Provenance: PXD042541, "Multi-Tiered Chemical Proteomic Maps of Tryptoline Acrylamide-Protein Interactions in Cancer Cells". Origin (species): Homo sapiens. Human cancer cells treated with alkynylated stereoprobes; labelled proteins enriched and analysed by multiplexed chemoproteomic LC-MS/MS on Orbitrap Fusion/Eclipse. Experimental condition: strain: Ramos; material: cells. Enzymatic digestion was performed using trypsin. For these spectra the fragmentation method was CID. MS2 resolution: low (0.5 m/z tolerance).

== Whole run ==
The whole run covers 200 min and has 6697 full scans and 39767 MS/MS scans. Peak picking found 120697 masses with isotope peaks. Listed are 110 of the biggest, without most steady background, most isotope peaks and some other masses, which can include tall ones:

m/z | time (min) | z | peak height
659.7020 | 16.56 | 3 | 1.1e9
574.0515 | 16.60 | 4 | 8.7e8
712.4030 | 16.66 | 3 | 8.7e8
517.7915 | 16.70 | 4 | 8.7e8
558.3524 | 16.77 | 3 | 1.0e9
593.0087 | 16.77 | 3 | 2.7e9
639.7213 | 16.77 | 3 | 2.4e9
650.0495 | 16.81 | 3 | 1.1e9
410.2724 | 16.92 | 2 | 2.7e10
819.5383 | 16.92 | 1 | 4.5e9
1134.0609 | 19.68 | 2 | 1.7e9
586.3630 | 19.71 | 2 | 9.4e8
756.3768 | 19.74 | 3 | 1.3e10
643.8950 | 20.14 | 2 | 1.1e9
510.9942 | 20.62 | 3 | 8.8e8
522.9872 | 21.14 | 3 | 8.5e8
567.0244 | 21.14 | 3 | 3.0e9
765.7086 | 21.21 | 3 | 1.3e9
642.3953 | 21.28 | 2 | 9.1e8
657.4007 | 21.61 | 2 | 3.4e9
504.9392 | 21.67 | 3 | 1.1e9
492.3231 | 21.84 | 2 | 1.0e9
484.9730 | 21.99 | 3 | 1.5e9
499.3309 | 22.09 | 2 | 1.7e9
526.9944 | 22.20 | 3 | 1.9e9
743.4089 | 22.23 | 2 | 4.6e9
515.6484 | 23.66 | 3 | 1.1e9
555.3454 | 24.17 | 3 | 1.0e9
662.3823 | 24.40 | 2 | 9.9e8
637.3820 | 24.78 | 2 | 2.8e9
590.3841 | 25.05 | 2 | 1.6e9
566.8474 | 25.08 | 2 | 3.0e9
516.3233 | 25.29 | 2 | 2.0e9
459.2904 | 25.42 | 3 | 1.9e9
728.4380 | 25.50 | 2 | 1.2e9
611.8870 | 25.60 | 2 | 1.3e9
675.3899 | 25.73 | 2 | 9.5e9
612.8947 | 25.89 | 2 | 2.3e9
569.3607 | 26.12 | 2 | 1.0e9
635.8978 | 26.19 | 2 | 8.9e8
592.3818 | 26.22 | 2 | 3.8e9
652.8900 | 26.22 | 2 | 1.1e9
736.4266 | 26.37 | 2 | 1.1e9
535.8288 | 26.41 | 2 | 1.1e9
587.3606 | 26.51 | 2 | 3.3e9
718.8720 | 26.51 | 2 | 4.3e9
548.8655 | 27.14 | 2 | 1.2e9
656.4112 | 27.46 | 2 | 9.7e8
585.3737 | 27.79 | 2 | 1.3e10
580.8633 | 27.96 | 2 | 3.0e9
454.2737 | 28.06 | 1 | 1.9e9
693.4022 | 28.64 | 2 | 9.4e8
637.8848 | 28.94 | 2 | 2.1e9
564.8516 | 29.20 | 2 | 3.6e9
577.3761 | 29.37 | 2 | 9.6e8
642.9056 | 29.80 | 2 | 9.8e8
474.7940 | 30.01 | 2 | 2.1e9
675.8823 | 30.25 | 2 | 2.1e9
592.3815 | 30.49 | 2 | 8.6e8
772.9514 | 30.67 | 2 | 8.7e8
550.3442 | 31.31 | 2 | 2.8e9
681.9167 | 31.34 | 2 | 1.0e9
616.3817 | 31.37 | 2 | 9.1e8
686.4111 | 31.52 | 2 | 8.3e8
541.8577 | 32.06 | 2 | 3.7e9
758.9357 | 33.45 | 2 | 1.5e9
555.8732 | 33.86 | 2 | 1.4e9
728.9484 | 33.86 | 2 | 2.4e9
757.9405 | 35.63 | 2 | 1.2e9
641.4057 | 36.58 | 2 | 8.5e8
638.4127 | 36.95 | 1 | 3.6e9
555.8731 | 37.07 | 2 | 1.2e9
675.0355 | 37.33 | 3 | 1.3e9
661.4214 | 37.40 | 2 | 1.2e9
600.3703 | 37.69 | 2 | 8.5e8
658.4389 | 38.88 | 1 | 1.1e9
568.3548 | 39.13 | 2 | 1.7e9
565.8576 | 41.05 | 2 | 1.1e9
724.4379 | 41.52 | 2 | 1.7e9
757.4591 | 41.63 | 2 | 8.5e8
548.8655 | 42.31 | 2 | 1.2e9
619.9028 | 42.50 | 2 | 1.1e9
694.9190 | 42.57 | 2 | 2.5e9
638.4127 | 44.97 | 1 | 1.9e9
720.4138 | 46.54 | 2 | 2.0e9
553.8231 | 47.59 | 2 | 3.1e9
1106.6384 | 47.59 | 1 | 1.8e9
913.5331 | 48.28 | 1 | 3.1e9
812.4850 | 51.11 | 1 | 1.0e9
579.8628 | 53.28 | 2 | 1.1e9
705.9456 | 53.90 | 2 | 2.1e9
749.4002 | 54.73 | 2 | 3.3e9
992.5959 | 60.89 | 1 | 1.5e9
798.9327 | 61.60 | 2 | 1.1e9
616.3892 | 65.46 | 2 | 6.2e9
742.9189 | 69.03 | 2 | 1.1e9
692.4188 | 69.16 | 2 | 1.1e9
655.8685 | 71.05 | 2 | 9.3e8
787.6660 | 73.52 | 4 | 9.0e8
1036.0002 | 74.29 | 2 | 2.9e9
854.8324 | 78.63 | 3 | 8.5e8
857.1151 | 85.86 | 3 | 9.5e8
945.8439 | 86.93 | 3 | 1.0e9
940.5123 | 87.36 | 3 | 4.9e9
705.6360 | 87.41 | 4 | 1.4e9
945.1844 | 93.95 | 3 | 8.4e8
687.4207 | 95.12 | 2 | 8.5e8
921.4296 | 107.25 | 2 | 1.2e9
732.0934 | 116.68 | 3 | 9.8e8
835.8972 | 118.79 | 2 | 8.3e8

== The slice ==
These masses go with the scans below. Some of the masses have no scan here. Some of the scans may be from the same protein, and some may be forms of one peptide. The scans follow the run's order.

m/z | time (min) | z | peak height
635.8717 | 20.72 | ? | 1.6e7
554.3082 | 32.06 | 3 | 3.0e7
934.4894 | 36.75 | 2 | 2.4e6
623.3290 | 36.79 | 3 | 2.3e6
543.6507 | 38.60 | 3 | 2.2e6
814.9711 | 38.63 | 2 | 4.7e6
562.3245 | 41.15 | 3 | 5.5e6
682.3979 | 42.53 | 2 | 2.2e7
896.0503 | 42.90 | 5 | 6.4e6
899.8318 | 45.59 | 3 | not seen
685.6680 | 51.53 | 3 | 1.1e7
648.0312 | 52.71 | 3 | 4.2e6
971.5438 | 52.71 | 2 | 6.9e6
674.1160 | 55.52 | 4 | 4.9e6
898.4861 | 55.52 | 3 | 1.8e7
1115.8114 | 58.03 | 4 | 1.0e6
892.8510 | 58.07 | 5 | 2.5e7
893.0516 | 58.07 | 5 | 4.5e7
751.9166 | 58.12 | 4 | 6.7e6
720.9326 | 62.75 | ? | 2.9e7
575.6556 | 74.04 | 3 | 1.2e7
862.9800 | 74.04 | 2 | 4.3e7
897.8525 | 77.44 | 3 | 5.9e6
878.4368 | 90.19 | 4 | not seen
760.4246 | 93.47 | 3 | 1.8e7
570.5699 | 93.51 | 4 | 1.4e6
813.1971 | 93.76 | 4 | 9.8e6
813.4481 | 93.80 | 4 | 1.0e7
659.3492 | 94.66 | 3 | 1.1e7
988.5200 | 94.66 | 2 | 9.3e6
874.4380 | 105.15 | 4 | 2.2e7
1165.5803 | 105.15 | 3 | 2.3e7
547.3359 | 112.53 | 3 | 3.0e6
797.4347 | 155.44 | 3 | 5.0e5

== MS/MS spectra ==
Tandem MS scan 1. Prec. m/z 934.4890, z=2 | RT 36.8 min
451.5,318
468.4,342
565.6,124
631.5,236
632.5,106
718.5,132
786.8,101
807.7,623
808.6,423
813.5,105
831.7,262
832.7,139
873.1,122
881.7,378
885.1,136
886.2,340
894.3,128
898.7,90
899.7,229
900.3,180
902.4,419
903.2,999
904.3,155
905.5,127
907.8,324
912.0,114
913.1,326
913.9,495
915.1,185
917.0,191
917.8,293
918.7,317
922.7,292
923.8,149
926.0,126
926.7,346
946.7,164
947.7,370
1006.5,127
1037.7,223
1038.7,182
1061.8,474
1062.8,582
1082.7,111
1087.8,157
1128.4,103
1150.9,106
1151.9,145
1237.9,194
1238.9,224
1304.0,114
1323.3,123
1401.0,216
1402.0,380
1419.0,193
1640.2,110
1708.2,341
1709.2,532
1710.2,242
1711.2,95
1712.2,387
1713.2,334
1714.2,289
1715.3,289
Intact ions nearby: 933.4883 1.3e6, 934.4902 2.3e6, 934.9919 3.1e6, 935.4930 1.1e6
Annotation: 451.5 = y1 +K[+304.2071]; 565.6 = y2 +N; 807.7 = y4 +NQ; 922.7 = y5 +D; 1037.7 = y6 +D; 1150.9 = y7 +I; 1237.9 = y8 +S; 468.4 = b1 +[+304.2071]-Y; 631.5 = b2 +Y; 718.5 = b3 +S; 831.7 = b4 +I; 946.7 = b5 +D; 1061.8 = b6 +D; 813.5 = b4-18; 632.5 = b2 M+1; 832.7 = b4 M+1; 923.8 = y5 M+1; 1038.7 = y6 M+1
Likeliest peptide: [+304.2071]-YYSIDDNQNK[+304.2071] (almost certain)
Source protein: Nuclear receptor coactivator 7 (NCOA7, Q8NI08)

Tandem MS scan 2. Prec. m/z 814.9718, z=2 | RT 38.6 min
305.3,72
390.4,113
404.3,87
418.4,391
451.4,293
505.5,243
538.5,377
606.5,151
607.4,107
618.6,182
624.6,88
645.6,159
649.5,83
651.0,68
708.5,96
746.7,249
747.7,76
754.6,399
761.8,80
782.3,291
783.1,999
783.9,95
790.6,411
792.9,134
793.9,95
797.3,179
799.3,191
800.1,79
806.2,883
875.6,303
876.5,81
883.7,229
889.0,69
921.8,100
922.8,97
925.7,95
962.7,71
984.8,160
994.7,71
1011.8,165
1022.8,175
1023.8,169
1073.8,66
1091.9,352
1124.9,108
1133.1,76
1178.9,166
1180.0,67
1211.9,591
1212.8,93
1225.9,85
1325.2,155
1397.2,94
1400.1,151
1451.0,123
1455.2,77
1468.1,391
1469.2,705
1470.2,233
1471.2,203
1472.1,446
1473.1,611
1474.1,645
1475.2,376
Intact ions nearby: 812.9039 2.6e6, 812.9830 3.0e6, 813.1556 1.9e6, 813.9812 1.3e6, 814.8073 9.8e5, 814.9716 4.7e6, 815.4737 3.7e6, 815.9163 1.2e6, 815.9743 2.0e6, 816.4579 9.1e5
Annotation: 451.4 = y1 +K[+304.2071]; 538.5 = y2 +S; 754.6 = y4 +SE; 883.7 = y5 +E; 1011.8 = y6 +Q; 1124.9 = y7 +L; 1211.9 = y8 +S; 606.5 = y8^2; 418.4 = b1 +[+304.2071]-L; 505.5 = b2 +S; 618.6 = b3 +L; 746.7 = b4 +Q; 875.6 = b5 +E; 962.7 = b6 +S; 1091.9 = b7 +E; 1178.9 = b8 +S; 649.5 = y3-18; 994.7 = y6-17; 1073.8 = b7-18; 390.4 = a1; 806.2 = prec-18^2; 747.7 = b4 M+1; 876.5 = b5 M+1; 1180.0 = b8 M+1; 1212.8 = y8 M+1
Likeliest peptide: [+304.2071]-LSLQESESK[+304.2071] (almost certain)
Source protein: Bromodomain adjacent to zinc finger domain protein 1A (BAZ1A, Q9NRL2)

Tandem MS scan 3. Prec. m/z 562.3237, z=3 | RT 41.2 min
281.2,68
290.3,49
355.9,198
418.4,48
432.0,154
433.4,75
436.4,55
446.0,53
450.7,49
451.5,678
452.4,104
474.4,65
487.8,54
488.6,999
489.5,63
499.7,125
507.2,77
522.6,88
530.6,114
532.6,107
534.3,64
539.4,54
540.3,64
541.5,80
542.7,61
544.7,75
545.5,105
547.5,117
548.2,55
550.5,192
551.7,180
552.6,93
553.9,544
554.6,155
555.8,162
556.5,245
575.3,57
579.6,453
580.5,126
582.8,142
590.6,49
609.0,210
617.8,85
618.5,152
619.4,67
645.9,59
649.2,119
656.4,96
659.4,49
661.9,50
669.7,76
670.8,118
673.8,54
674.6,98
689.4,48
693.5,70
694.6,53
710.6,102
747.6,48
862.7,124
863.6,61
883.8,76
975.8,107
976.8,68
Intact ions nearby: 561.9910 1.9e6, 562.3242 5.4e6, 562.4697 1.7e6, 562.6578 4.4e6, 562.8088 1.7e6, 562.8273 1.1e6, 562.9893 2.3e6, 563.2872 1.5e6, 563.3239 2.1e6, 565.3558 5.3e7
Annotation: 451.5 = y1 +K[+304.2071]; 579.6 = y2 +Q; 710.6 = y3 +M; 355.9 = y3^2; 433.4 = b1 +[+304.2071]-Q; 532.6 = b2 +V; 747.6 = b4 +SQ; 862.7 = b5 +D; 432.0 = b5^2; 975.8 = b6 +L; 488.6 = b6^2; 553.9 = b7^2 +M; 693.5 = y3-17; 609.0 = b8-18^2; 556.5 = prec-18^3; 452.4 = y1 M+1; 580.5 = y2 M+1; 863.6 = b5 M+1; 976.8 = b6 M+1
Likeliest peptide: [+304.2071]-QVSQDLMQK[+304.2071] (almost certain)
Source protein: FAST kinase domain-containing protein 5, mitochondrial (FASTKD5, Q7L8L6)

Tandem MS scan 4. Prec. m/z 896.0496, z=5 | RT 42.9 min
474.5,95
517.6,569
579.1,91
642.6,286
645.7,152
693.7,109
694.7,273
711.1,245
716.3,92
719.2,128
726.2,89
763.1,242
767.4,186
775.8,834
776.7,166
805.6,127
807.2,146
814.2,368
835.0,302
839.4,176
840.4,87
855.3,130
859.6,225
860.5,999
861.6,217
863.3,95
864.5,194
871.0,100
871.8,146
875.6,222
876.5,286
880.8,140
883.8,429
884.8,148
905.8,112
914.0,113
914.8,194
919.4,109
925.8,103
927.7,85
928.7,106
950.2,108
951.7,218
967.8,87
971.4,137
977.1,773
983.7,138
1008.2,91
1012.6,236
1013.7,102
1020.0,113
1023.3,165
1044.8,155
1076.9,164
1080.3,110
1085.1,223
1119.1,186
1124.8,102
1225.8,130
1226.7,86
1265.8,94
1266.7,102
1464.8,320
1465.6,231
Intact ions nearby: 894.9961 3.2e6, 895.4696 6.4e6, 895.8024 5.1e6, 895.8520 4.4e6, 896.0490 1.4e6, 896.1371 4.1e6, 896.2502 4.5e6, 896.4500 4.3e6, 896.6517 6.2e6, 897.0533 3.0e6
Annotation: 876.5 = y7; 1023.3 = y8 +M[+15.9949]; 642.6 = b9^2; 711.1 = b10^2 +H; 775.8 = b11^2 +E; 859.6 = b13^2 +PA; 716.3 = b17^3; 860.5 = b18^3 +K[+304.2071]; 925.8 = b20^3 +PV; 839.4 = b5-17; 1265.8 = b9-18; 1266.7 = b9-17; 840.4 = b5-17 M+1
Likeliest peptide: [+304.2071]-RPPNSVVTQHEPAGQNEK[+304.2071]PVGSFWTTM[+15.9949]AEEDEQR (highly likely)
Source protein: Cytoskeleton-associated protein 2 (CKAP2, Q8WWK9)

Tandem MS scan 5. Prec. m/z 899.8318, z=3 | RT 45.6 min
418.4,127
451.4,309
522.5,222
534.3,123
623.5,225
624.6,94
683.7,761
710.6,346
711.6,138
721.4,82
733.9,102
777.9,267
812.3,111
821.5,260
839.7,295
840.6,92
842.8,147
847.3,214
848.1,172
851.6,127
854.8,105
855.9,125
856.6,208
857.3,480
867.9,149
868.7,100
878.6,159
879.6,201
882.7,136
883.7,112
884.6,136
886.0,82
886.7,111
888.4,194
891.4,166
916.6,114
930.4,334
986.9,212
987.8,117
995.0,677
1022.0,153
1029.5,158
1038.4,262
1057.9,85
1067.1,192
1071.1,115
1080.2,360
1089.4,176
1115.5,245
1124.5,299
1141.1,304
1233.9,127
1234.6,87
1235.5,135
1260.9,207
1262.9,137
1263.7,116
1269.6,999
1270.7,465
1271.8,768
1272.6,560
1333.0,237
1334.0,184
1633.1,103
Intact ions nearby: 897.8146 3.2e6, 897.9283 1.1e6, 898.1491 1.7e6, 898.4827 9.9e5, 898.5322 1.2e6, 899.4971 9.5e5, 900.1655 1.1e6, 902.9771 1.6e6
Annotation: 451.4 = y1 +K[+304.2071]; 522.5 = y2 +A; 623.5 = y3 +T; 710.6 = y4 +S; 839.7 = y5 +E; 418.4 = b1 +[+304.2071]-L; 534.3 = b4^2 +SK[+304.2071]E; 683.7 = b7^2 +PSD; 733.9 = b8^2 +T; 777.9 = b9^2 +S; 856.6 = b11^2 +SA; 930.4 = b12^2 +F; 995.0 = b13^2 +E; 1038.4 = b14^2 +S; 1124.5 = b16^2 +TA; 1233.9 = b6-17; 812.3 = b10-18^2; 624.6 = y3 M+1; 711.6 = y4 M+1; 840.6 = y5 M+1
Likeliest peptide: [+304.2071]-LSK[+304.2071]EPSDTSSAFESTAK[+304.2071] (almost certain)
Source protein: Nuclear receptor coactivator 7 (NCOA7, Q8NI08)

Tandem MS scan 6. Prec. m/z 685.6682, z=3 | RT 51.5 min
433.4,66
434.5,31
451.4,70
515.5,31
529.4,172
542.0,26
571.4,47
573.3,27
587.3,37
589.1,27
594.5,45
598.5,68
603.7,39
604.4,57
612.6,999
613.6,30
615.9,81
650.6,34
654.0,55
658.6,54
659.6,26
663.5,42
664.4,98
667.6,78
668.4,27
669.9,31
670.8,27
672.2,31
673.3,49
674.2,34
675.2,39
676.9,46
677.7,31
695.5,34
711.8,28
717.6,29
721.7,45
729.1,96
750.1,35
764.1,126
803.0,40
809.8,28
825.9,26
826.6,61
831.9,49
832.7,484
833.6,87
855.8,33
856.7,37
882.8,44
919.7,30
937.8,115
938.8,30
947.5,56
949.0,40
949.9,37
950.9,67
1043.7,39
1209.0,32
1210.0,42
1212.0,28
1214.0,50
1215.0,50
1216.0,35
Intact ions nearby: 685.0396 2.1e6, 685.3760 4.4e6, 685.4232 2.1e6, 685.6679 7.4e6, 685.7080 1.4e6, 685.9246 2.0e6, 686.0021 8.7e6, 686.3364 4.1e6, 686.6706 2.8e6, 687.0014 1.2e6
Annotation: 529.4 = y4; 826.6 = y6 +HC[+57.0215]; 612.6 = y9^2 +PNW; 604.4 = b3 +[+304.2071]-DAL; 717.6 = b4 +L; 832.7 = b5 +D; 1043.7 = b7 +PN; 764.1 = b10^2 +WHC[+57.0215]; 833.6 = b5 M+1
Likeliest peptide: [+304.2071]-DALLDPNWHC[+57.0215]PPC[+57.0215]R (highly likely)
Source protein: Cell division cycle-associated protein 7 (CDCA7, Q9BWT1)

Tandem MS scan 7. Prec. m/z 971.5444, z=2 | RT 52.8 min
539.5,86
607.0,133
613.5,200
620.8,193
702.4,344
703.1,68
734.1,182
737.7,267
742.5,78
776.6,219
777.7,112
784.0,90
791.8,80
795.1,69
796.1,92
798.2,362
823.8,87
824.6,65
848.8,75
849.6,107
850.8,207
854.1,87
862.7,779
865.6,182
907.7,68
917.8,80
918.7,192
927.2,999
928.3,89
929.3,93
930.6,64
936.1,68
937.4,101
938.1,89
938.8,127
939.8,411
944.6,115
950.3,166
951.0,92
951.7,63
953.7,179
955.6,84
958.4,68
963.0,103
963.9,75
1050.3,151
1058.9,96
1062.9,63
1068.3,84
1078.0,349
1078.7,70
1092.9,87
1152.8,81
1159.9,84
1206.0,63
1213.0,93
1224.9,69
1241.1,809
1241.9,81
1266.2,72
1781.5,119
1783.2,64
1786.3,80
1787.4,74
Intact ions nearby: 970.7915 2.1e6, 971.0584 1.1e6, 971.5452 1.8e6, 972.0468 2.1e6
Annotation: 702.4 = y6; 865.6 = y7 +Y; 1092.9 = y9 +LN; 1206.0 = y10 +I; 737.7 = b1 +[+304.2071]-K[+304.2071]; 850.8 = b2 +I; 1078.0 = b4 +LN; 1241.1 = b5 +Y; 734.1 = b7^2 +PE; 798.2 = b8^2 +Q; 862.7 = b9^2 +E; 927.2 = b10^2 +E; 936.1 = a3; 1213.0 = a5; 963.0 = prec-18^2; 1241.9 = b5 M+1
Likeliest peptide: [+304.2071]-K[+304.2071]ILNYPEQEEA (highly likely)
Source protein: E3 ubiquitin-protein ligase MARCHF5 (MARCHF5, Q9NX47)

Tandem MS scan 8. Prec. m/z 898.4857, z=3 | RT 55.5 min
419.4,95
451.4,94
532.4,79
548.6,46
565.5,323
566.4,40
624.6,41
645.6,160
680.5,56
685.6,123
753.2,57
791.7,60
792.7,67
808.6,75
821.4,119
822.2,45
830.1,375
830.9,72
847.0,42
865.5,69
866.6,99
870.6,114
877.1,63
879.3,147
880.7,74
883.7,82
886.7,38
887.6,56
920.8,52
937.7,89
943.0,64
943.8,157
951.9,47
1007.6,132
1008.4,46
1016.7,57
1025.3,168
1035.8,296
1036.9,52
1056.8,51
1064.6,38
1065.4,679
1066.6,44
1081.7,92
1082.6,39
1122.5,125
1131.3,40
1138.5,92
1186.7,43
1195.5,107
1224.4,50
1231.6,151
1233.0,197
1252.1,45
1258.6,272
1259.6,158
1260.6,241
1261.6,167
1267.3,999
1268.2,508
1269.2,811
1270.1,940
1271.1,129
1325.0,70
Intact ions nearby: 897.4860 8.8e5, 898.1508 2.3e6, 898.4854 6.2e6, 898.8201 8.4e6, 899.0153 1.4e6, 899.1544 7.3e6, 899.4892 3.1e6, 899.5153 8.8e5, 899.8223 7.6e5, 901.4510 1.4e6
Annotation: 451.4 = y1 +K[+304.2071]; 565.5 = y2 +N; 680.5 = y3 +D; 808.6 = y4 +Q; 937.7 = y5 +E; 685.6 = y6^2 +K[+304.2071]; 830.1 = y8^2 +C[+57.0215]E; 887.6 = y9^2 +D; 951.9 = y10^2 +Q; 1025.3 = y11^2 +F; 1081.7 = y12^2 +L; 1138.5 = y13^2 +L; 419.4 = b1 +[+304.2071]-N; 532.4 = b2 +L; 645.6 = b3 +L; 792.7 = b4 +F; 920.8 = b5 +Q; 1035.8 = b6 +D; 1325.0 = b8 +C[+57.0215]E; 879.3 = b9^2 +K[+304.2071]; 943.8 = b10^2 +E; 1065.4 = b12^2 +QD; 1122.5 = b13^2 +N; 566.4 = y2 M+1; 1036.9 = b6 M+1
Likeliest peptide: [+304.2071]-NLLFQDC[+57.0215]EK[+304.2071]EQDNK[+304.2071] (almost certain)
Source protein: Cytoskeleton-associated protein 2 (CKAP2, Q8WWK9)

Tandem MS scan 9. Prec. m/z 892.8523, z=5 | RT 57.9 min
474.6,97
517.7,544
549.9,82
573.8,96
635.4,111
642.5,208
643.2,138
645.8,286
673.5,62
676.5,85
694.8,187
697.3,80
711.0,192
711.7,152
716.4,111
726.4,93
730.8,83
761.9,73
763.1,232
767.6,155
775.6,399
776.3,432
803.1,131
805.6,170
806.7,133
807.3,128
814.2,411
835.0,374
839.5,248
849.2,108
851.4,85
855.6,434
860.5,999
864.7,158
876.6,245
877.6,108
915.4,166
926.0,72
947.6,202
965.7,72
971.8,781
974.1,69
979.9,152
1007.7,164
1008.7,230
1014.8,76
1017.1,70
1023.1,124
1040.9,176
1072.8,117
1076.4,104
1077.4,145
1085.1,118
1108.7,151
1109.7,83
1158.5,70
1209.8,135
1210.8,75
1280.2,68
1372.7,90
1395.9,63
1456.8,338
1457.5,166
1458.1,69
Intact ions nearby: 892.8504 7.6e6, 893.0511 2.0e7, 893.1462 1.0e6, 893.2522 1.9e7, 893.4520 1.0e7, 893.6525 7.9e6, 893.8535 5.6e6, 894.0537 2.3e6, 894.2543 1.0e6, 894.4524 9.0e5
Compared with scan 4, the neutral mass is about 15.99 Da lighter. The peaks in common include that scan's b9^2, b10^2, b11^2, b17^3, b18^3, b20^3 and y7. Shifted by that mass: scan 4's y8 to 1007.7.
Annotation: 676.5 = y5; 805.6 = y6 +E; 876.6 = y7 +A; 1007.7 = y8 +M; 1108.7 = y9 +T; 1209.8 = y10 +T; 1395.9 = y11 +W; 1158.5 = y17^2; 642.5 = b9^2; 711.0 = b10^2 +H; 775.6 = b11^2 +E; 716.4 = b17^3; 860.5 = b18^3 +K[+304.2071]; 926.0 = b20^3 +PV; 877.6 = y7 M+1; 1109.7 = y9 M+1; 1210.8 = y10 M+1
Likeliest peptide: [+304.2071]-RPPNSVVTQHEPAGQNEK[+304.2071]PVGSFWTTMAEEDEQR (almost certain)
Source protein: Cytoskeleton-associated protein 2 (CKAP2, Q8WWK9)

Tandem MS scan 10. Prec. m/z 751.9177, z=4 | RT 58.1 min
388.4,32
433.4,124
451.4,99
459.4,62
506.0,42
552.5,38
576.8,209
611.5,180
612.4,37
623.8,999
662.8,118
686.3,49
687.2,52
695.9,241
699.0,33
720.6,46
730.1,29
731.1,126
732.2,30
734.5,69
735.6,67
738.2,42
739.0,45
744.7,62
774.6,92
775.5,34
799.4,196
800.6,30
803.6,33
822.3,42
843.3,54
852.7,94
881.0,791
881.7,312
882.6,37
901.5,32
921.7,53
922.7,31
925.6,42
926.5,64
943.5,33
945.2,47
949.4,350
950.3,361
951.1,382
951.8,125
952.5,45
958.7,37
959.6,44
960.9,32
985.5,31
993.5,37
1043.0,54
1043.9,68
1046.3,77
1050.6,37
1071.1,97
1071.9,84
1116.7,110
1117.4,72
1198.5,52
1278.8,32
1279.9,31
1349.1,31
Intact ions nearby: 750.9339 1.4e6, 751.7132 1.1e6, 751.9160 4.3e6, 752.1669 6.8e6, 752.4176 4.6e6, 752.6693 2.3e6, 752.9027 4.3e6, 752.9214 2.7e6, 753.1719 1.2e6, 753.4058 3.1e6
Annotation: 451.4 = y1 +K[+304.2071]; 611.5 = y2 +C[+57.0215]; 774.6 = y3 +Y; 921.7 = y4 +F; 1278.8 = y7 +EEV; 881.0 = y11^2; 623.8 = b6^2; 576.8 = b10^3; 662.8 = b12^3 +EE; 695.9 = b13^3 +V; 612.4 = y2 M+1; 775.5 = y3 M+1; 922.7 = y4 M+1; 1279.9 = y7 M+1
Likeliest peptide: [+304.2071]-QK[+304.2071]PPADLRPDEEVFYC[+57.0215]K[+304.2071] (highly likely)
Source protein: Bromodomain adjacent to zinc finger domain protein 1A (BAZ1A, Q9NRL2)

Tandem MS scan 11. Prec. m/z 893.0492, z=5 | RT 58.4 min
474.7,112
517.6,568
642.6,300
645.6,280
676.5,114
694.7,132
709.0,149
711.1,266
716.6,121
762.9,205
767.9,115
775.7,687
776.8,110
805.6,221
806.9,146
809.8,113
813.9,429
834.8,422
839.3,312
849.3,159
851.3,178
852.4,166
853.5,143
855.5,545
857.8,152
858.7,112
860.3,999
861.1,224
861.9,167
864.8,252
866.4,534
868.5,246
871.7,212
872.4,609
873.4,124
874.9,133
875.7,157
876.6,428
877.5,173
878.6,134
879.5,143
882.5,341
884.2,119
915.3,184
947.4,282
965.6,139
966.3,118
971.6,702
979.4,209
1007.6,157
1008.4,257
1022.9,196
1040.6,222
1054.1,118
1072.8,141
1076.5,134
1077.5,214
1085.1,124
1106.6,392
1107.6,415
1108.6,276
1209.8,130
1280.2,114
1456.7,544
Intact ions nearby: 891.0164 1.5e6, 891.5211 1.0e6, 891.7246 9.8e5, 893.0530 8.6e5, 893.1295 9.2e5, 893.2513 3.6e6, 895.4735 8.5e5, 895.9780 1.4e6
Annotation: 805.6 = y6; 876.6 = y7 +A; 1007.6 = y8 +M; 1280.2 = y19^2; 1456.7 = y23^2; 971.6 = y23^3; 642.6 = b9^2; 711.1 = b10^2 +H; 775.7 = b11^2 +E; 716.6 = b17^3; 1085.1 = b24^3; 877.5 = y7 M+1
Likeliest peptide: [+304.2071]-RPPNSVVTQHEPAGQN[+0.9840]EK[+304.2071]PVGSFWTTMAEEDEQR (less likely); [+304.2071]-R[+0.9840]PPNSVVTQHEPAGQNEK[+304.2071]PVGSFWTTMAEEDEQR (less likely); [+304.2071]-RPPN[+0.9840]SVVTQHEPAGQNEK[+304.2071]PVGSFWTTMAEEDEQR (less likely); [+304.2071]-RPPNSVVTQ[+0.9840]HEPAGQNEK[+304.2071]PVGSFWTTMAEEDEQR (less likely)
Localization is not certain.
Source protein: Cytoskeleton-associated protein 2 (CKAP2, Q8WWK9), if the peptide is right

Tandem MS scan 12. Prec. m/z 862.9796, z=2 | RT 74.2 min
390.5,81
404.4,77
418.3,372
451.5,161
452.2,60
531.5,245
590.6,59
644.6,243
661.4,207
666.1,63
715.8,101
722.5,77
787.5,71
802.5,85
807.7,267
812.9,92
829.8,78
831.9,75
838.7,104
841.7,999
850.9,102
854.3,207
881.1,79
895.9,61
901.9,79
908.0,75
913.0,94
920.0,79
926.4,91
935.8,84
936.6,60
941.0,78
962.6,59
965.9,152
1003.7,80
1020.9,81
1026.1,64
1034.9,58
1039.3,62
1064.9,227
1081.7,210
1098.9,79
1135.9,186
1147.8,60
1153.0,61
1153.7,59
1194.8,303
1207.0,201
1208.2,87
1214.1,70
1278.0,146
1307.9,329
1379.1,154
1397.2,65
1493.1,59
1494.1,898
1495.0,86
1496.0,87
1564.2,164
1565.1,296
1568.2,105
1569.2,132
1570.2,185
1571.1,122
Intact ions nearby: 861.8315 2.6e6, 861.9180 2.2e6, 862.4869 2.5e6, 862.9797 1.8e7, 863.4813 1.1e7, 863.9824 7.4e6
Annotation: 590.6 = y6; 661.4 = y7 +A; 1081.7 = y10 +YQE; 1194.8 = y11 +L; 1307.9 = y12 +I; 418.3 = b1 +[+304.2071]-L; 531.5 = b2 +I; 644.6 = b3 +L; 807.7 = b4 +Y; 935.8 = b5 +Q; 1064.9 = b6 +E; 1135.9 = b7 +A; 1207.0 = b8 +A; 1278.0 = b9 +A; 1379.1 = b10 +T; 1494.1 = b11 +N[+0.9840]; 390.5 = a1; 908.0 = a5; 854.3 = prec-18^2; 1208.2 = b8 M+1; 1495.0 = b11 M+1
Likeliest peptide: [+304.2071]-LILYQEAAATN[+0.9840]GR (highly likely)
Source protein: Nucleoporin NDC1 (NDC1, Q9BTX1)

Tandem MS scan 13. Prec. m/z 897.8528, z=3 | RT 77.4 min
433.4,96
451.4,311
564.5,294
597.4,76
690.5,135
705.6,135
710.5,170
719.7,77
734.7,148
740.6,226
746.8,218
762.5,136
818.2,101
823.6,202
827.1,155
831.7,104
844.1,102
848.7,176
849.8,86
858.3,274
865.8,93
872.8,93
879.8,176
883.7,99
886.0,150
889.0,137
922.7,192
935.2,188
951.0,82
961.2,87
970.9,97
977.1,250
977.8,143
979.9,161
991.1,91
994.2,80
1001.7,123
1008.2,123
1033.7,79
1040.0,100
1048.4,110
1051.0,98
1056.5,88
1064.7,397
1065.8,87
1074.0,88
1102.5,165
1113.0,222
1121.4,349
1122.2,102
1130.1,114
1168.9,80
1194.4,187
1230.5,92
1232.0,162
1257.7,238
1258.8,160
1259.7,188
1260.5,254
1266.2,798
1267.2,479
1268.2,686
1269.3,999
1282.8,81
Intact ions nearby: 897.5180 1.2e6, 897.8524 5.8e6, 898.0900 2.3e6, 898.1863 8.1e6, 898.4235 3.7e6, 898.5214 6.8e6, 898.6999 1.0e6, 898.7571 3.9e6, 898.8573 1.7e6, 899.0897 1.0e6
Annotation: 451.4 = y1 +K[+304.2071]; 564.5 = y2 +I; 734.7 = y4 +GI; 848.7 = y5 +N; 977.8 = y6 +E; 705.6 = y7^2 +K[+304.2071]; 762.5 = y8^2 +N; 827.1 = y9^2 +E; 935.2 = y11^2 +SE; 1048.4 = y13^2 +LL; 1113.0 = y14^2 +E; 597.4 = b2 +[+304.2071]-YE; 710.5 = b3 +L; 823.6 = b4 +L; 1282.8 = b8; 858.3 = b9^2 +K[+304.2071]; 922.7 = b10^2 +E; 979.9 = b11^2 +N; 1008.2 = b12^2 +G; 1064.7 = b13^2 +I; 1121.4 = b14^2 +I; 433.4 = y1-18; 849.8 = y5 M+1
Likeliest peptide: [+304.2071]-YELLSEENK[+304.2071]ENGIIK[+304.2071] (almost certain)
Source protein: Bromodomain adjacent to zinc finger domain protein 1A (BAZ1A, Q9NRL2)

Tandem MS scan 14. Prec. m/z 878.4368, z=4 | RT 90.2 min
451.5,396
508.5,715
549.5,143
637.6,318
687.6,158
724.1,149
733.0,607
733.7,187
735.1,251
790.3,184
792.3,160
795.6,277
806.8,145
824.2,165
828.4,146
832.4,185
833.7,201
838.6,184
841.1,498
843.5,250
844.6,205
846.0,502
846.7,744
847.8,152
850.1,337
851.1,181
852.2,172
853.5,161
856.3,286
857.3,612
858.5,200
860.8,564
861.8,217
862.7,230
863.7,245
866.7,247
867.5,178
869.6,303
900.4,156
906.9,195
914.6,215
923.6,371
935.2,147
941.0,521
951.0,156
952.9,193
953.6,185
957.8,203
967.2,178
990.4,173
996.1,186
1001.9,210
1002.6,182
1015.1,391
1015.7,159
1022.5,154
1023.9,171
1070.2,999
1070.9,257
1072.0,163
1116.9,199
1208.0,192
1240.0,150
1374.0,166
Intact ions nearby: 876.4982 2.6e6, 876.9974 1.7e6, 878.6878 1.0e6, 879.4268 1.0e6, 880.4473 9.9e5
Annotation: 451.5 = y1 +K[+304.2071]; 508.5 = y2 +G; 637.6 = y3 +E; 795.6 = y5 +SA; 733.0 = y12^2; 790.3 = y13^2 +N; 833.7 = y14^2 +S; 863.7 = b5; 923.6 = b13^2; 967.2 = b14^2 +S; 687.6 = b3-18; 914.6 = b13-18^2; 1015.1 = b15-18^2
Likeliest peptide: [+304.2071]-LWTSASDQQM[+15.9949]TEFSNPSPSTSISAEGK[+304.2071] (highly likely)
Source protein: Nucleoporin NDC1 (NDC1, Q9BTX1)

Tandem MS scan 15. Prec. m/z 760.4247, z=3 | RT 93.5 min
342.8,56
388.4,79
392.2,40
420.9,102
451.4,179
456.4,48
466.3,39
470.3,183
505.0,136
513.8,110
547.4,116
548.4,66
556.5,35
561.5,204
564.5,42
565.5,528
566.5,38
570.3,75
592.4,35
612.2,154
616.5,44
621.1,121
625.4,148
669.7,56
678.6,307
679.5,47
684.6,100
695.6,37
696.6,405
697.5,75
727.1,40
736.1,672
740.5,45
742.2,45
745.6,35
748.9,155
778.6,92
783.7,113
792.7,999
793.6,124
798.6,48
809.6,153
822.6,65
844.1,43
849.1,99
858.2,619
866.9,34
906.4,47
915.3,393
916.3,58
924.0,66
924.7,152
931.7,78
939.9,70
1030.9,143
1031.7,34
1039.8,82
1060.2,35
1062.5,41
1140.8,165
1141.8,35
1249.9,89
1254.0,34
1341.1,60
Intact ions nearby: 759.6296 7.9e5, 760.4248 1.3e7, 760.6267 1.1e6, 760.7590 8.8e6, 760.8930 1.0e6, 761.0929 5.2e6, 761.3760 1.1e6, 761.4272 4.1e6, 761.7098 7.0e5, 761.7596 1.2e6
Annotation: 451.4 = y1 +K[+304.2071]; 565.5 = y2 +N; 696.6 = y3 +M; 809.6 = y4 +L; 924.7 = y5 +D; 1039.8 = y6 +D; 1140.8 = y7 +T; 748.9 = y11^2; 798.6 = y12^2 +V; 931.7 = y14^2 +EH; 547.4 = b2 +[+304.2071]-LE; 684.6 = b3 +H; 783.7 = b4 +V; 420.9 = b5^2 +G; 470.3 = b6^2 +V; 513.8 = b7^2 +S; 621.1 = b9^2 +LT; 736.1 = b11^2 +DD; 792.7 = b12^2 +L; 858.2 = b13^2 +M; 915.3 = b14^2 +N; 822.6 = b5-18; 505.0 = b7-18^2; 561.5 = b8-18^2; 612.2 = b9-18^2; 669.7 = b10-18^2; 727.1 = b11-18^2; 849.1 = b13-18^2; 678.6 = b10^2 or y3-18; 566.5 = y2 M+1; 697.5 = y3 M+1; 1141.8 = y7 M+1
Likeliest peptide: [+304.2071]-LEHVGVSLTDDLMNK[+304.2071] (almost certain)
Source protein: FAST kinase domain-containing protein 5, mitochondrial (FASTKD5, Q7L8L6)

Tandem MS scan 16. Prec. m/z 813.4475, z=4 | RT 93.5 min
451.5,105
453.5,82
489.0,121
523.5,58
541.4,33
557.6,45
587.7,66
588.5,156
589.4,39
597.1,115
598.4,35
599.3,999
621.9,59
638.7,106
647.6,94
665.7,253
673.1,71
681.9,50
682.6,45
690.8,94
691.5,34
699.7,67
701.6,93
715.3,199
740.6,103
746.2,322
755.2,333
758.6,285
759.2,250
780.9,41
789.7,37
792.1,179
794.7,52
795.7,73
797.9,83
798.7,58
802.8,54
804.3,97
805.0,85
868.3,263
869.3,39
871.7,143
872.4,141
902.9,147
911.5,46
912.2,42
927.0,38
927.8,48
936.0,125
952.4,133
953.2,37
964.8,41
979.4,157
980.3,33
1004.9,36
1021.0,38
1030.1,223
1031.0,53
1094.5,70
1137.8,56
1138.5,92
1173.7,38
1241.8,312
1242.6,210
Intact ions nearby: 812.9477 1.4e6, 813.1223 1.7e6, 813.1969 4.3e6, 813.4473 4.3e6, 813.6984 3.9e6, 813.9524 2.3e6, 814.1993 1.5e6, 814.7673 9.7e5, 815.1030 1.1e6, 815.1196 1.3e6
Annotation: 451.5 = y1 +K[+304.2071]; 588.5 = y2 +H; 701.6 = y3 +L; 927.8 = y5 +LI; 621.9 = y8^2 +EGE; 665.7 = y9^2 +S; 715.3 = y10^2 +V; 758.6 = y11^2 +S; 871.7 = y13^2 +LL; 936.0 = y14^2 +Q; 979.4 = y15^2 +S; 1030.1 = y16^2 +T; 1137.8 = y18^2 +SE; 541.4 = b2 +[+304.2071]-VH; 453.5 = b5^2 +SYN; 489.0 = b6^2 +A; 597.1 = b8^2 +SE; 690.8 = b10^2 +TS; 755.2 = b11^2 +Q; 868.3 = b13^2 +LL; 911.5 = b14^2 +S; 589.4 = y2 M+1
Likeliest peptide: [+304.2071]-VHSYNASETSQLLSVSEGELILHK[+304.2071] selected as M+1 (highly likely)
Source protein: FAST kinase domain-containing protein 5, mitochondrial (FASTKD5, Q7L8L6)

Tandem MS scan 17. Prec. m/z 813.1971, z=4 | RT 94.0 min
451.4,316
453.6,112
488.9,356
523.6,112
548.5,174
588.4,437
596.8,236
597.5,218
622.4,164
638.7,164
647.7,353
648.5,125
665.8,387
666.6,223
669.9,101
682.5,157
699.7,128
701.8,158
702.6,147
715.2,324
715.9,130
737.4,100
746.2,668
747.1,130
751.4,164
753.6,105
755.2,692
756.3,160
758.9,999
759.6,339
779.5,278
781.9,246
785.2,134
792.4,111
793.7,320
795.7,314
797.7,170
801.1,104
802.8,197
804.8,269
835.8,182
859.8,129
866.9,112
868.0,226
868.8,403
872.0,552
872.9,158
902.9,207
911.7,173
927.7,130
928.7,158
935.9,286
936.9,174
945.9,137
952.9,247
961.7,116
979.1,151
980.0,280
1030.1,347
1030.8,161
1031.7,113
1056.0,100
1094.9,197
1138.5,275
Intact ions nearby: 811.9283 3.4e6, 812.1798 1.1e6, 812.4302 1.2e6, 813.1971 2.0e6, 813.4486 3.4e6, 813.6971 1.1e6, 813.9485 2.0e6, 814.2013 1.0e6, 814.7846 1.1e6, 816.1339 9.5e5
Annotation: 451.4 = y1 +K[+304.2071]; 588.4 = y2 +H; 927.7 = y5 +LIL; 715.2 = y10^2; 935.9 = y14^2; 979.1 = y15^2 +S; 1030.1 = y16^2 +T; 488.9 = b6^2; 596.8 = b8^2 +SE; 647.7 = b9^2 +T; 755.2 = b11^2 +SQ; 868.0 = b13^2 +LL; 911.7 = b14^2 +S; 758.9 = y18^3 or y11^2
Likeliest peptide: [+304.2071]-VHSYNASETSQLLSVSEGELILHK[+304.2071] (almost certain)
Source protein: FAST kinase domain-containing protein 5, mitochondrial (FASTKD5, Q7L8L6)

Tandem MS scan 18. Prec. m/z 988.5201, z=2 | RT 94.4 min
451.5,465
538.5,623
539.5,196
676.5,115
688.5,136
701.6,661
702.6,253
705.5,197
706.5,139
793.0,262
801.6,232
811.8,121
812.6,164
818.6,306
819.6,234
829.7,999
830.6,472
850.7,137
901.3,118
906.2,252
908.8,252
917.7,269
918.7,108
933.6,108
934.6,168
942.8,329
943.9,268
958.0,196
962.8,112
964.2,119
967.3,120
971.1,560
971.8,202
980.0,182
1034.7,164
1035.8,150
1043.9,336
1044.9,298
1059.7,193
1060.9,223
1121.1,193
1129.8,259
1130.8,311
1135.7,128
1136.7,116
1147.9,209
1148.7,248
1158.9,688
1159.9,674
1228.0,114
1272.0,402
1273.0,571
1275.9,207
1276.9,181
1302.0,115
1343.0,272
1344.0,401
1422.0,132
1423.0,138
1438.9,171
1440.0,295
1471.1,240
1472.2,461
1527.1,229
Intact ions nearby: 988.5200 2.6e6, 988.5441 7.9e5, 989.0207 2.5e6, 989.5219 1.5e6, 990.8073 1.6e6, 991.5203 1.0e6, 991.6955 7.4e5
Annotation: 451.5 = y1 +K[+304.2071]; 538.5 = y2 +S; 701.6 = y3 +Y; 829.7 = y4 +Q; 942.8 = y5 +I; 1043.9 = y6 +T; 1158.9 = y7 +D; 1272.0 = y8 +L; 1343.0 = y9 +A; 1471.1 = y11 +GA; 705.5 = b7; 818.6 = b8 +L; 933.6 = b9 +D; 1034.7 = b10 +T; 1147.9 = b11 +I; 1275.9 = b12 +Q; 1438.9 = b13 +Y; 812.6 = y4-17; 688.5 = b7-17; 801.6 = b8-17; 1129.8 = b11-18; 539.5 = y2 M+1; 702.6 = y3 M+1; 830.6 = y4 M+1; 1276.9 = b12 M+1
Likeliest peptide: NYDIGAALDTIQYSK[+304.2071] (almost certain)
Source protein: Sequestosome-1 (SQSTM1, Q13501)

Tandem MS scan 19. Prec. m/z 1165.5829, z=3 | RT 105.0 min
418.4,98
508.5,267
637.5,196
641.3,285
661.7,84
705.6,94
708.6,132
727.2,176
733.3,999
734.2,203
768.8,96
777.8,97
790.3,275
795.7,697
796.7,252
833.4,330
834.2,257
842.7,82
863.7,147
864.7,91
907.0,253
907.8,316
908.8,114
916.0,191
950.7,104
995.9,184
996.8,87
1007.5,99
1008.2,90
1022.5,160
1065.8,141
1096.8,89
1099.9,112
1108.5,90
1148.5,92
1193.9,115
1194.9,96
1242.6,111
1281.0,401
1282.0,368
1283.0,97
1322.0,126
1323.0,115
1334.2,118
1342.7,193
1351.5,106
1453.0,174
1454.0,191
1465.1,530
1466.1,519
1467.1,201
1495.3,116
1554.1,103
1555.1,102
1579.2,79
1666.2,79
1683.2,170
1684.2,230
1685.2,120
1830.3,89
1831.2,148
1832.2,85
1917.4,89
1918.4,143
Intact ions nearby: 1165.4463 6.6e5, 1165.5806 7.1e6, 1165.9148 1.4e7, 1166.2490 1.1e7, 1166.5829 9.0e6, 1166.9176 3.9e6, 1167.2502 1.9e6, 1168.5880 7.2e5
Against scan 14, this peptide measures about 15.99 Da lighter. The peaks in common include that scan's b5, y2, y3, y5, y12^2, y13^2 and y14^2.
Annotation: 508.5 = y2 +GK[+304.2071]; 637.5 = y3 +E; 708.6 = y4 +A; 795.7 = y5 +S; 995.9 = y7 +SI; 1096.8 = y8 +T; 1281.0 = y10 +PS; 641.3 = y10^2; 1465.1 = y12 +PS; 733.3 = y12^2; 1579.2 = y13 +N; 790.3 = y13^2; 1666.2 = y14 +S; 833.4 = y14^2; 418.4 = b1 +[+304.2071]-L; 705.6 = b3 +WT; 863.7 = b5 +SA; 950.7 = b6 +S; 1065.8 = b7 +D; 1193.9 = b8 +Q; 1322.0 = b9 +Q; 1453.0 = b10 +M; 1554.1 = b11 +T; 1683.2 = b12 +E; 1830.3 = b13 +F; 1108.5 = b17^2; 777.8 = y5-18 or b11^2; 796.7 = y5 M+1; 864.7 = b5 M+1; 996.8 = y7 M+1; 1194.9 = b8 M+1; 1282.0 = y10 M+1; 1323.0 = b9 M+1; 1454.0 = b10 M+1; 1466.1 = y12 M+1; 1555.1 = b11 M+1
Likeliest peptide: [+304.2071]-LWTSASDQQMTEFSNPSPSTSISAEGK[+304.2071] (almost certain)
Source protein: Nucleoporin NDC1 (NDC1, Q9BTX1)

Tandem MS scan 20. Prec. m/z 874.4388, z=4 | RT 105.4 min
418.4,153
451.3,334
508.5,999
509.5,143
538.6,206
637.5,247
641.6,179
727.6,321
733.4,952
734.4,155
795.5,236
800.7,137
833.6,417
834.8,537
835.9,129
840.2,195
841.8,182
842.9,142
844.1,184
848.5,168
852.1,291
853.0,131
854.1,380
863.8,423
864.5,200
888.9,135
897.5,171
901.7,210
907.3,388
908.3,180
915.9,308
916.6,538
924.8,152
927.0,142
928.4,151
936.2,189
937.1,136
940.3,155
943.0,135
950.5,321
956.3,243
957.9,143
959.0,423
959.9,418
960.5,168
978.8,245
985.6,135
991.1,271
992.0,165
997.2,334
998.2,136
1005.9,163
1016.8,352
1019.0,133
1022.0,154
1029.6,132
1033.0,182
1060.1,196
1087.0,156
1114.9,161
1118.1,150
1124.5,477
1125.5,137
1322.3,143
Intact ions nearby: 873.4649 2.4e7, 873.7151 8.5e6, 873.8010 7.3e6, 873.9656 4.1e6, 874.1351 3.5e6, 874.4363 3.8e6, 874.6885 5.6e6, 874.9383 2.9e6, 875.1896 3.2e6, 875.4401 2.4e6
The same neutral mass as scan 19, at another charge and at about the same time. The peaks in common include that scan's b1, b5, y2, y3, y5 and y14^2.
Annotation: 451.3 = y1 +K[+304.2071]; 508.5 = y2 +G; 637.5 = y3 +E; 795.5 = y5 +SA; 833.6 = y14^2; 907.3 = y15^2 +F; 1022.0 = y17^2 +TE; 418.4 = b1 +[+304.2071]-L; 863.8 = b5; 915.9 = b13^2; 959.0 = b14^2 +S; 509.5 = y2 M+1
Likeliest peptide: [+304.2071]-LWTSASDQQMTEFSNPSPSTSISAEGK[+304.2071] (highly likely)
Source protein: Nucleoporin NDC1 (NDC1, Q9BTX1)

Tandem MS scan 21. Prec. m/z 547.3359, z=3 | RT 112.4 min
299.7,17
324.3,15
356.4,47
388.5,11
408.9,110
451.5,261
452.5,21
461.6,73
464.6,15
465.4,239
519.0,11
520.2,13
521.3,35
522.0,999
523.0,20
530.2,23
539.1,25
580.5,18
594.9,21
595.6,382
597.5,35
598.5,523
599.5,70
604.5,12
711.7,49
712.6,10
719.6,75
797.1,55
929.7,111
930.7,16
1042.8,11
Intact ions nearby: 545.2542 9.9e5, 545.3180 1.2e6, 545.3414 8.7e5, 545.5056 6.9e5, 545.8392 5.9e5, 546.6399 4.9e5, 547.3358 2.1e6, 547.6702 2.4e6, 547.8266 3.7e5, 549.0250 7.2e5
Annotation: 451.5 = y1 +K[+304.2071]; 598.5 = y2 +F; 711.7 = y3 +L; 356.4 = y3^2; 461.6 = y5^2 +PL; 604.5 = b3 +[+304.2071]-DAI; 719.6 = b4 +D; 408.9 = b5^2 +P; 929.7 = b6 +L; 465.4 = b6^2; 1042.8 = b7 +L; 522.0 = b7^2; 595.6 = b8^2 +F; 452.5 = y1 M+1; 599.5 = y2 M+1; 712.6 = y3 M+1; 930.7 = b6 M+1
Likeliest peptide: [+304.2071]-DAIDPLLFK[+304.2071] (almost certain)
Source protein: Bromodomain adjacent to zinc finger domain protein 1A (BAZ1A, Q9NRL2)

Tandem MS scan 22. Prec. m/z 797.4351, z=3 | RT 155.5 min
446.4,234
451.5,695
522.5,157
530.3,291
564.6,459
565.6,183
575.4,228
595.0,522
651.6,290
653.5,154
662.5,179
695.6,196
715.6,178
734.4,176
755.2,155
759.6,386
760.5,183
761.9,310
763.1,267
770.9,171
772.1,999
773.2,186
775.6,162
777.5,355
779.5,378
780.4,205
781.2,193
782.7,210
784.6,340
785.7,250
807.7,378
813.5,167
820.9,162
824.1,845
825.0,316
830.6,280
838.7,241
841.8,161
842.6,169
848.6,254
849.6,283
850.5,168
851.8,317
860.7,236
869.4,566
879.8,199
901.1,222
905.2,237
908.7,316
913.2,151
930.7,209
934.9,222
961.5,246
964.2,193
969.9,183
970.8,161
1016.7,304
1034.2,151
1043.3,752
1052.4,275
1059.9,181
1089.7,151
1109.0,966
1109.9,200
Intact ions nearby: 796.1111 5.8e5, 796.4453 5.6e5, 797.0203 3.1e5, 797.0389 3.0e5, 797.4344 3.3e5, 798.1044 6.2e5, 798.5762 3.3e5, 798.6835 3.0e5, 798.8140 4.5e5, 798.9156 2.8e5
Annotation: 446.4 = y4; 575.4 = y5 +E; 662.5 = y6 +S; 777.5 = y7 +D; 848.6 = y8 +A; 961.5 = y9 +L; 1089.7 = y10 +Q; 651.6 = b9^2; 715.6 = b10^2 +Q; 772.1 = b11^2 +L; 807.7 = b12^2 +A; 908.7 = b14^2 +DS; 1016.7 = b16^2 +ES; 1052.4 = b17^2 +A; 1109.0 = b18^2 +I; 1043.3 = b17-18^2
Likeliest peptide: [+304.2071]-LVADGWLELQLADSESAIR (highly likely)
Source protein: Probable ATP-dependent RNA helicase DHX34 (DHX34, Q14147)

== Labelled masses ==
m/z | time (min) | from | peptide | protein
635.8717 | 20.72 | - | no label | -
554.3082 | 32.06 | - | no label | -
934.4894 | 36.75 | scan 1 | [+304.2071]-YYSIDDNQNK[+304.2071] | NCOA7
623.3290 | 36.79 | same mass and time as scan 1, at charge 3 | [+304.2071]-YYSIDDNQNK[+304.2071] | NCOA7
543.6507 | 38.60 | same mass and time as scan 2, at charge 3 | [+304.2071]-LSLQESESK[+304.2071] | BAZ1A
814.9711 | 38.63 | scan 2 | [+304.2071]-LSLQESESK[+304.2071] | BAZ1A
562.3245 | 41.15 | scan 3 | [+304.2071]-QVSQDLMQK[+304.2071] | FASTKD5
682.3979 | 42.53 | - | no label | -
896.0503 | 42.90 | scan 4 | [+304.2071]-RPPNSVVTQHEPAGQNEK[+304.2071]PVGSFWTTM[+15.9949]AEEDEQR | CKAP2
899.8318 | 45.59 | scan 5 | [+304.2071]-LSK[+304.2071]EPSDTSSAFESTAK[+304.2071] | NCOA7
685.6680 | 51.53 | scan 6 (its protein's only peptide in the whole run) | [+304.2071]-DALLDPNWHC[+57.0215]PPC[+57.0215]R | CDCA7 (rests on one peptide)
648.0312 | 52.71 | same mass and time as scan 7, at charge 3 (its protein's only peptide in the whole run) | [+304.2071]-K[+304.2071]ILNYPEQEEA | MARCHF5 (rests on one peptide)
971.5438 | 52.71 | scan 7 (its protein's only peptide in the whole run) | [+304.2071]-K[+304.2071]ILNYPEQEEA | MARCHF5 (rests on one peptide)
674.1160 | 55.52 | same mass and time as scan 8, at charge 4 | [+304.2071]-NLLFQDC[+57.0215]EK[+304.2071]EQDNK[+304.2071] | CKAP2
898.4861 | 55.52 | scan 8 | [+304.2071]-NLLFQDC[+57.0215]EK[+304.2071]EQDNK[+304.2071] | CKAP2
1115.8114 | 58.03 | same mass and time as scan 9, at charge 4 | [+304.2071]-RPPNSVVTQHEPAGQNEK[+304.2071]PVGSFWTTMAEEDEQR | CKAP2
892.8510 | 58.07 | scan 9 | [+304.2071]-RPPNSVVTQHEPAGQNEK[+304.2071]PVGSFWTTMAEEDEQR | CKAP2
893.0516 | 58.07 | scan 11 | [+304.2071]-RPPNSVVTQHEPAGQN[+0.9840]EK[+304.2071]PVGSFWTTMAEEDEQR (only a guess) | CKAP2, if the peptide is right
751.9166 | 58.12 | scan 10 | [+304.2071]-QK[+304.2071]PPADLRPDEEVFYC[+57.0215]K[+304.2071] | BAZ1A
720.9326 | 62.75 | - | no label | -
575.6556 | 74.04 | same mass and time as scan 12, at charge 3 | [+304.2071]-LILYQEAAATN[+0.9840]GR | NDC1
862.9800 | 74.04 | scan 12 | [+304.2071]-LILYQEAAATN[+0.9840]GR | NDC1
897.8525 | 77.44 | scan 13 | [+304.2071]-YELLSEENK[+304.2071]ENGIIK[+304.2071] | BAZ1A
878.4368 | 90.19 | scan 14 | [+304.2071]-LWTSASDQQM[+15.9949]TEFSNPSPSTSISAEGK[+304.2071] | NDC1
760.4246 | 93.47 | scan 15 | [+304.2071]-LEHVGVSLTDDLMNK[+304.2071] | FASTKD5
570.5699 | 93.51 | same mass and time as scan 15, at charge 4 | [+304.2071]-LEHVGVSLTDDLMNK[+304.2071] | FASTKD5
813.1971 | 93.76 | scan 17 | [+304.2071]-VHSYNASETSQLLSVSEGELILHK[+304.2071] | FASTKD5
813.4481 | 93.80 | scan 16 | [+304.2071]-VHSYNASETSQLLSVSEGELILHK[+304.2071] selected as M+1 | FASTKD5
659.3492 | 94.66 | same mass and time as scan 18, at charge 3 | NYDIGAALDTIQYSK[+304.2071] | SQSTM1
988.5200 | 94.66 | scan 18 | NYDIGAALDTIQYSK[+304.2071] | SQSTM1
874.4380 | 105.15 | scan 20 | [+304.2071]-LWTSASDQQMTEFSNPSPSTSISAEGK[+304.2071] | NDC1
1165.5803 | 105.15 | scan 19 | [+304.2071]-LWTSASDQQMTEFSNPSPSTSISAEGK[+304.2071] | NDC1
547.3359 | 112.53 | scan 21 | [+304.2071]-DAIDPLLFK[+304.2071] | BAZ1A
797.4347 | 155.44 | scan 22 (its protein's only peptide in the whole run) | [+304.2071]-LVADGWLELQLADSESAIR | DHX34 (rests on one peptide)

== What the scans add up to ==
- Scans 1 and 5: 2 peptides of Nuclear receptor coactivator 7 (NCOA7, Q8NI08). These scans cover residues 87-96 and 390-406 of its 942 residues.
- Scans 2, 10, 13 and 21: 4 peptides of Bromodomain adjacent to zinc finger domain protein 1A (BAZ1A, Q9NRL2). These scans cover residues 12-28, 183-191, 1015-1029 and 1397-1405 of its 1556 residues.
- Scans 3, 15, 16 and 17: 3 peptides of FAST kinase domain-containing protein 5, mitochondrial (FASTKD5, Q7L8L6). These scans cover residues 127-150, 293-301 and 618-632 of its 764 residues.
- Scans 4, 8 and 9: 2 peptides of Cytoskeleton-associated protein 2 (CKAP2, Q8WWK9). These scans cover residues 384-417 and 556-569 of its 683 residues. Scan 11 may belong here too.
- Scans 12, 14, 19 and 20: 2 peptides of Nucleoporin NDC1 (NDC1, Q9BTX1). These scans cover residues 380-392 and 484-510 of its 674 residues.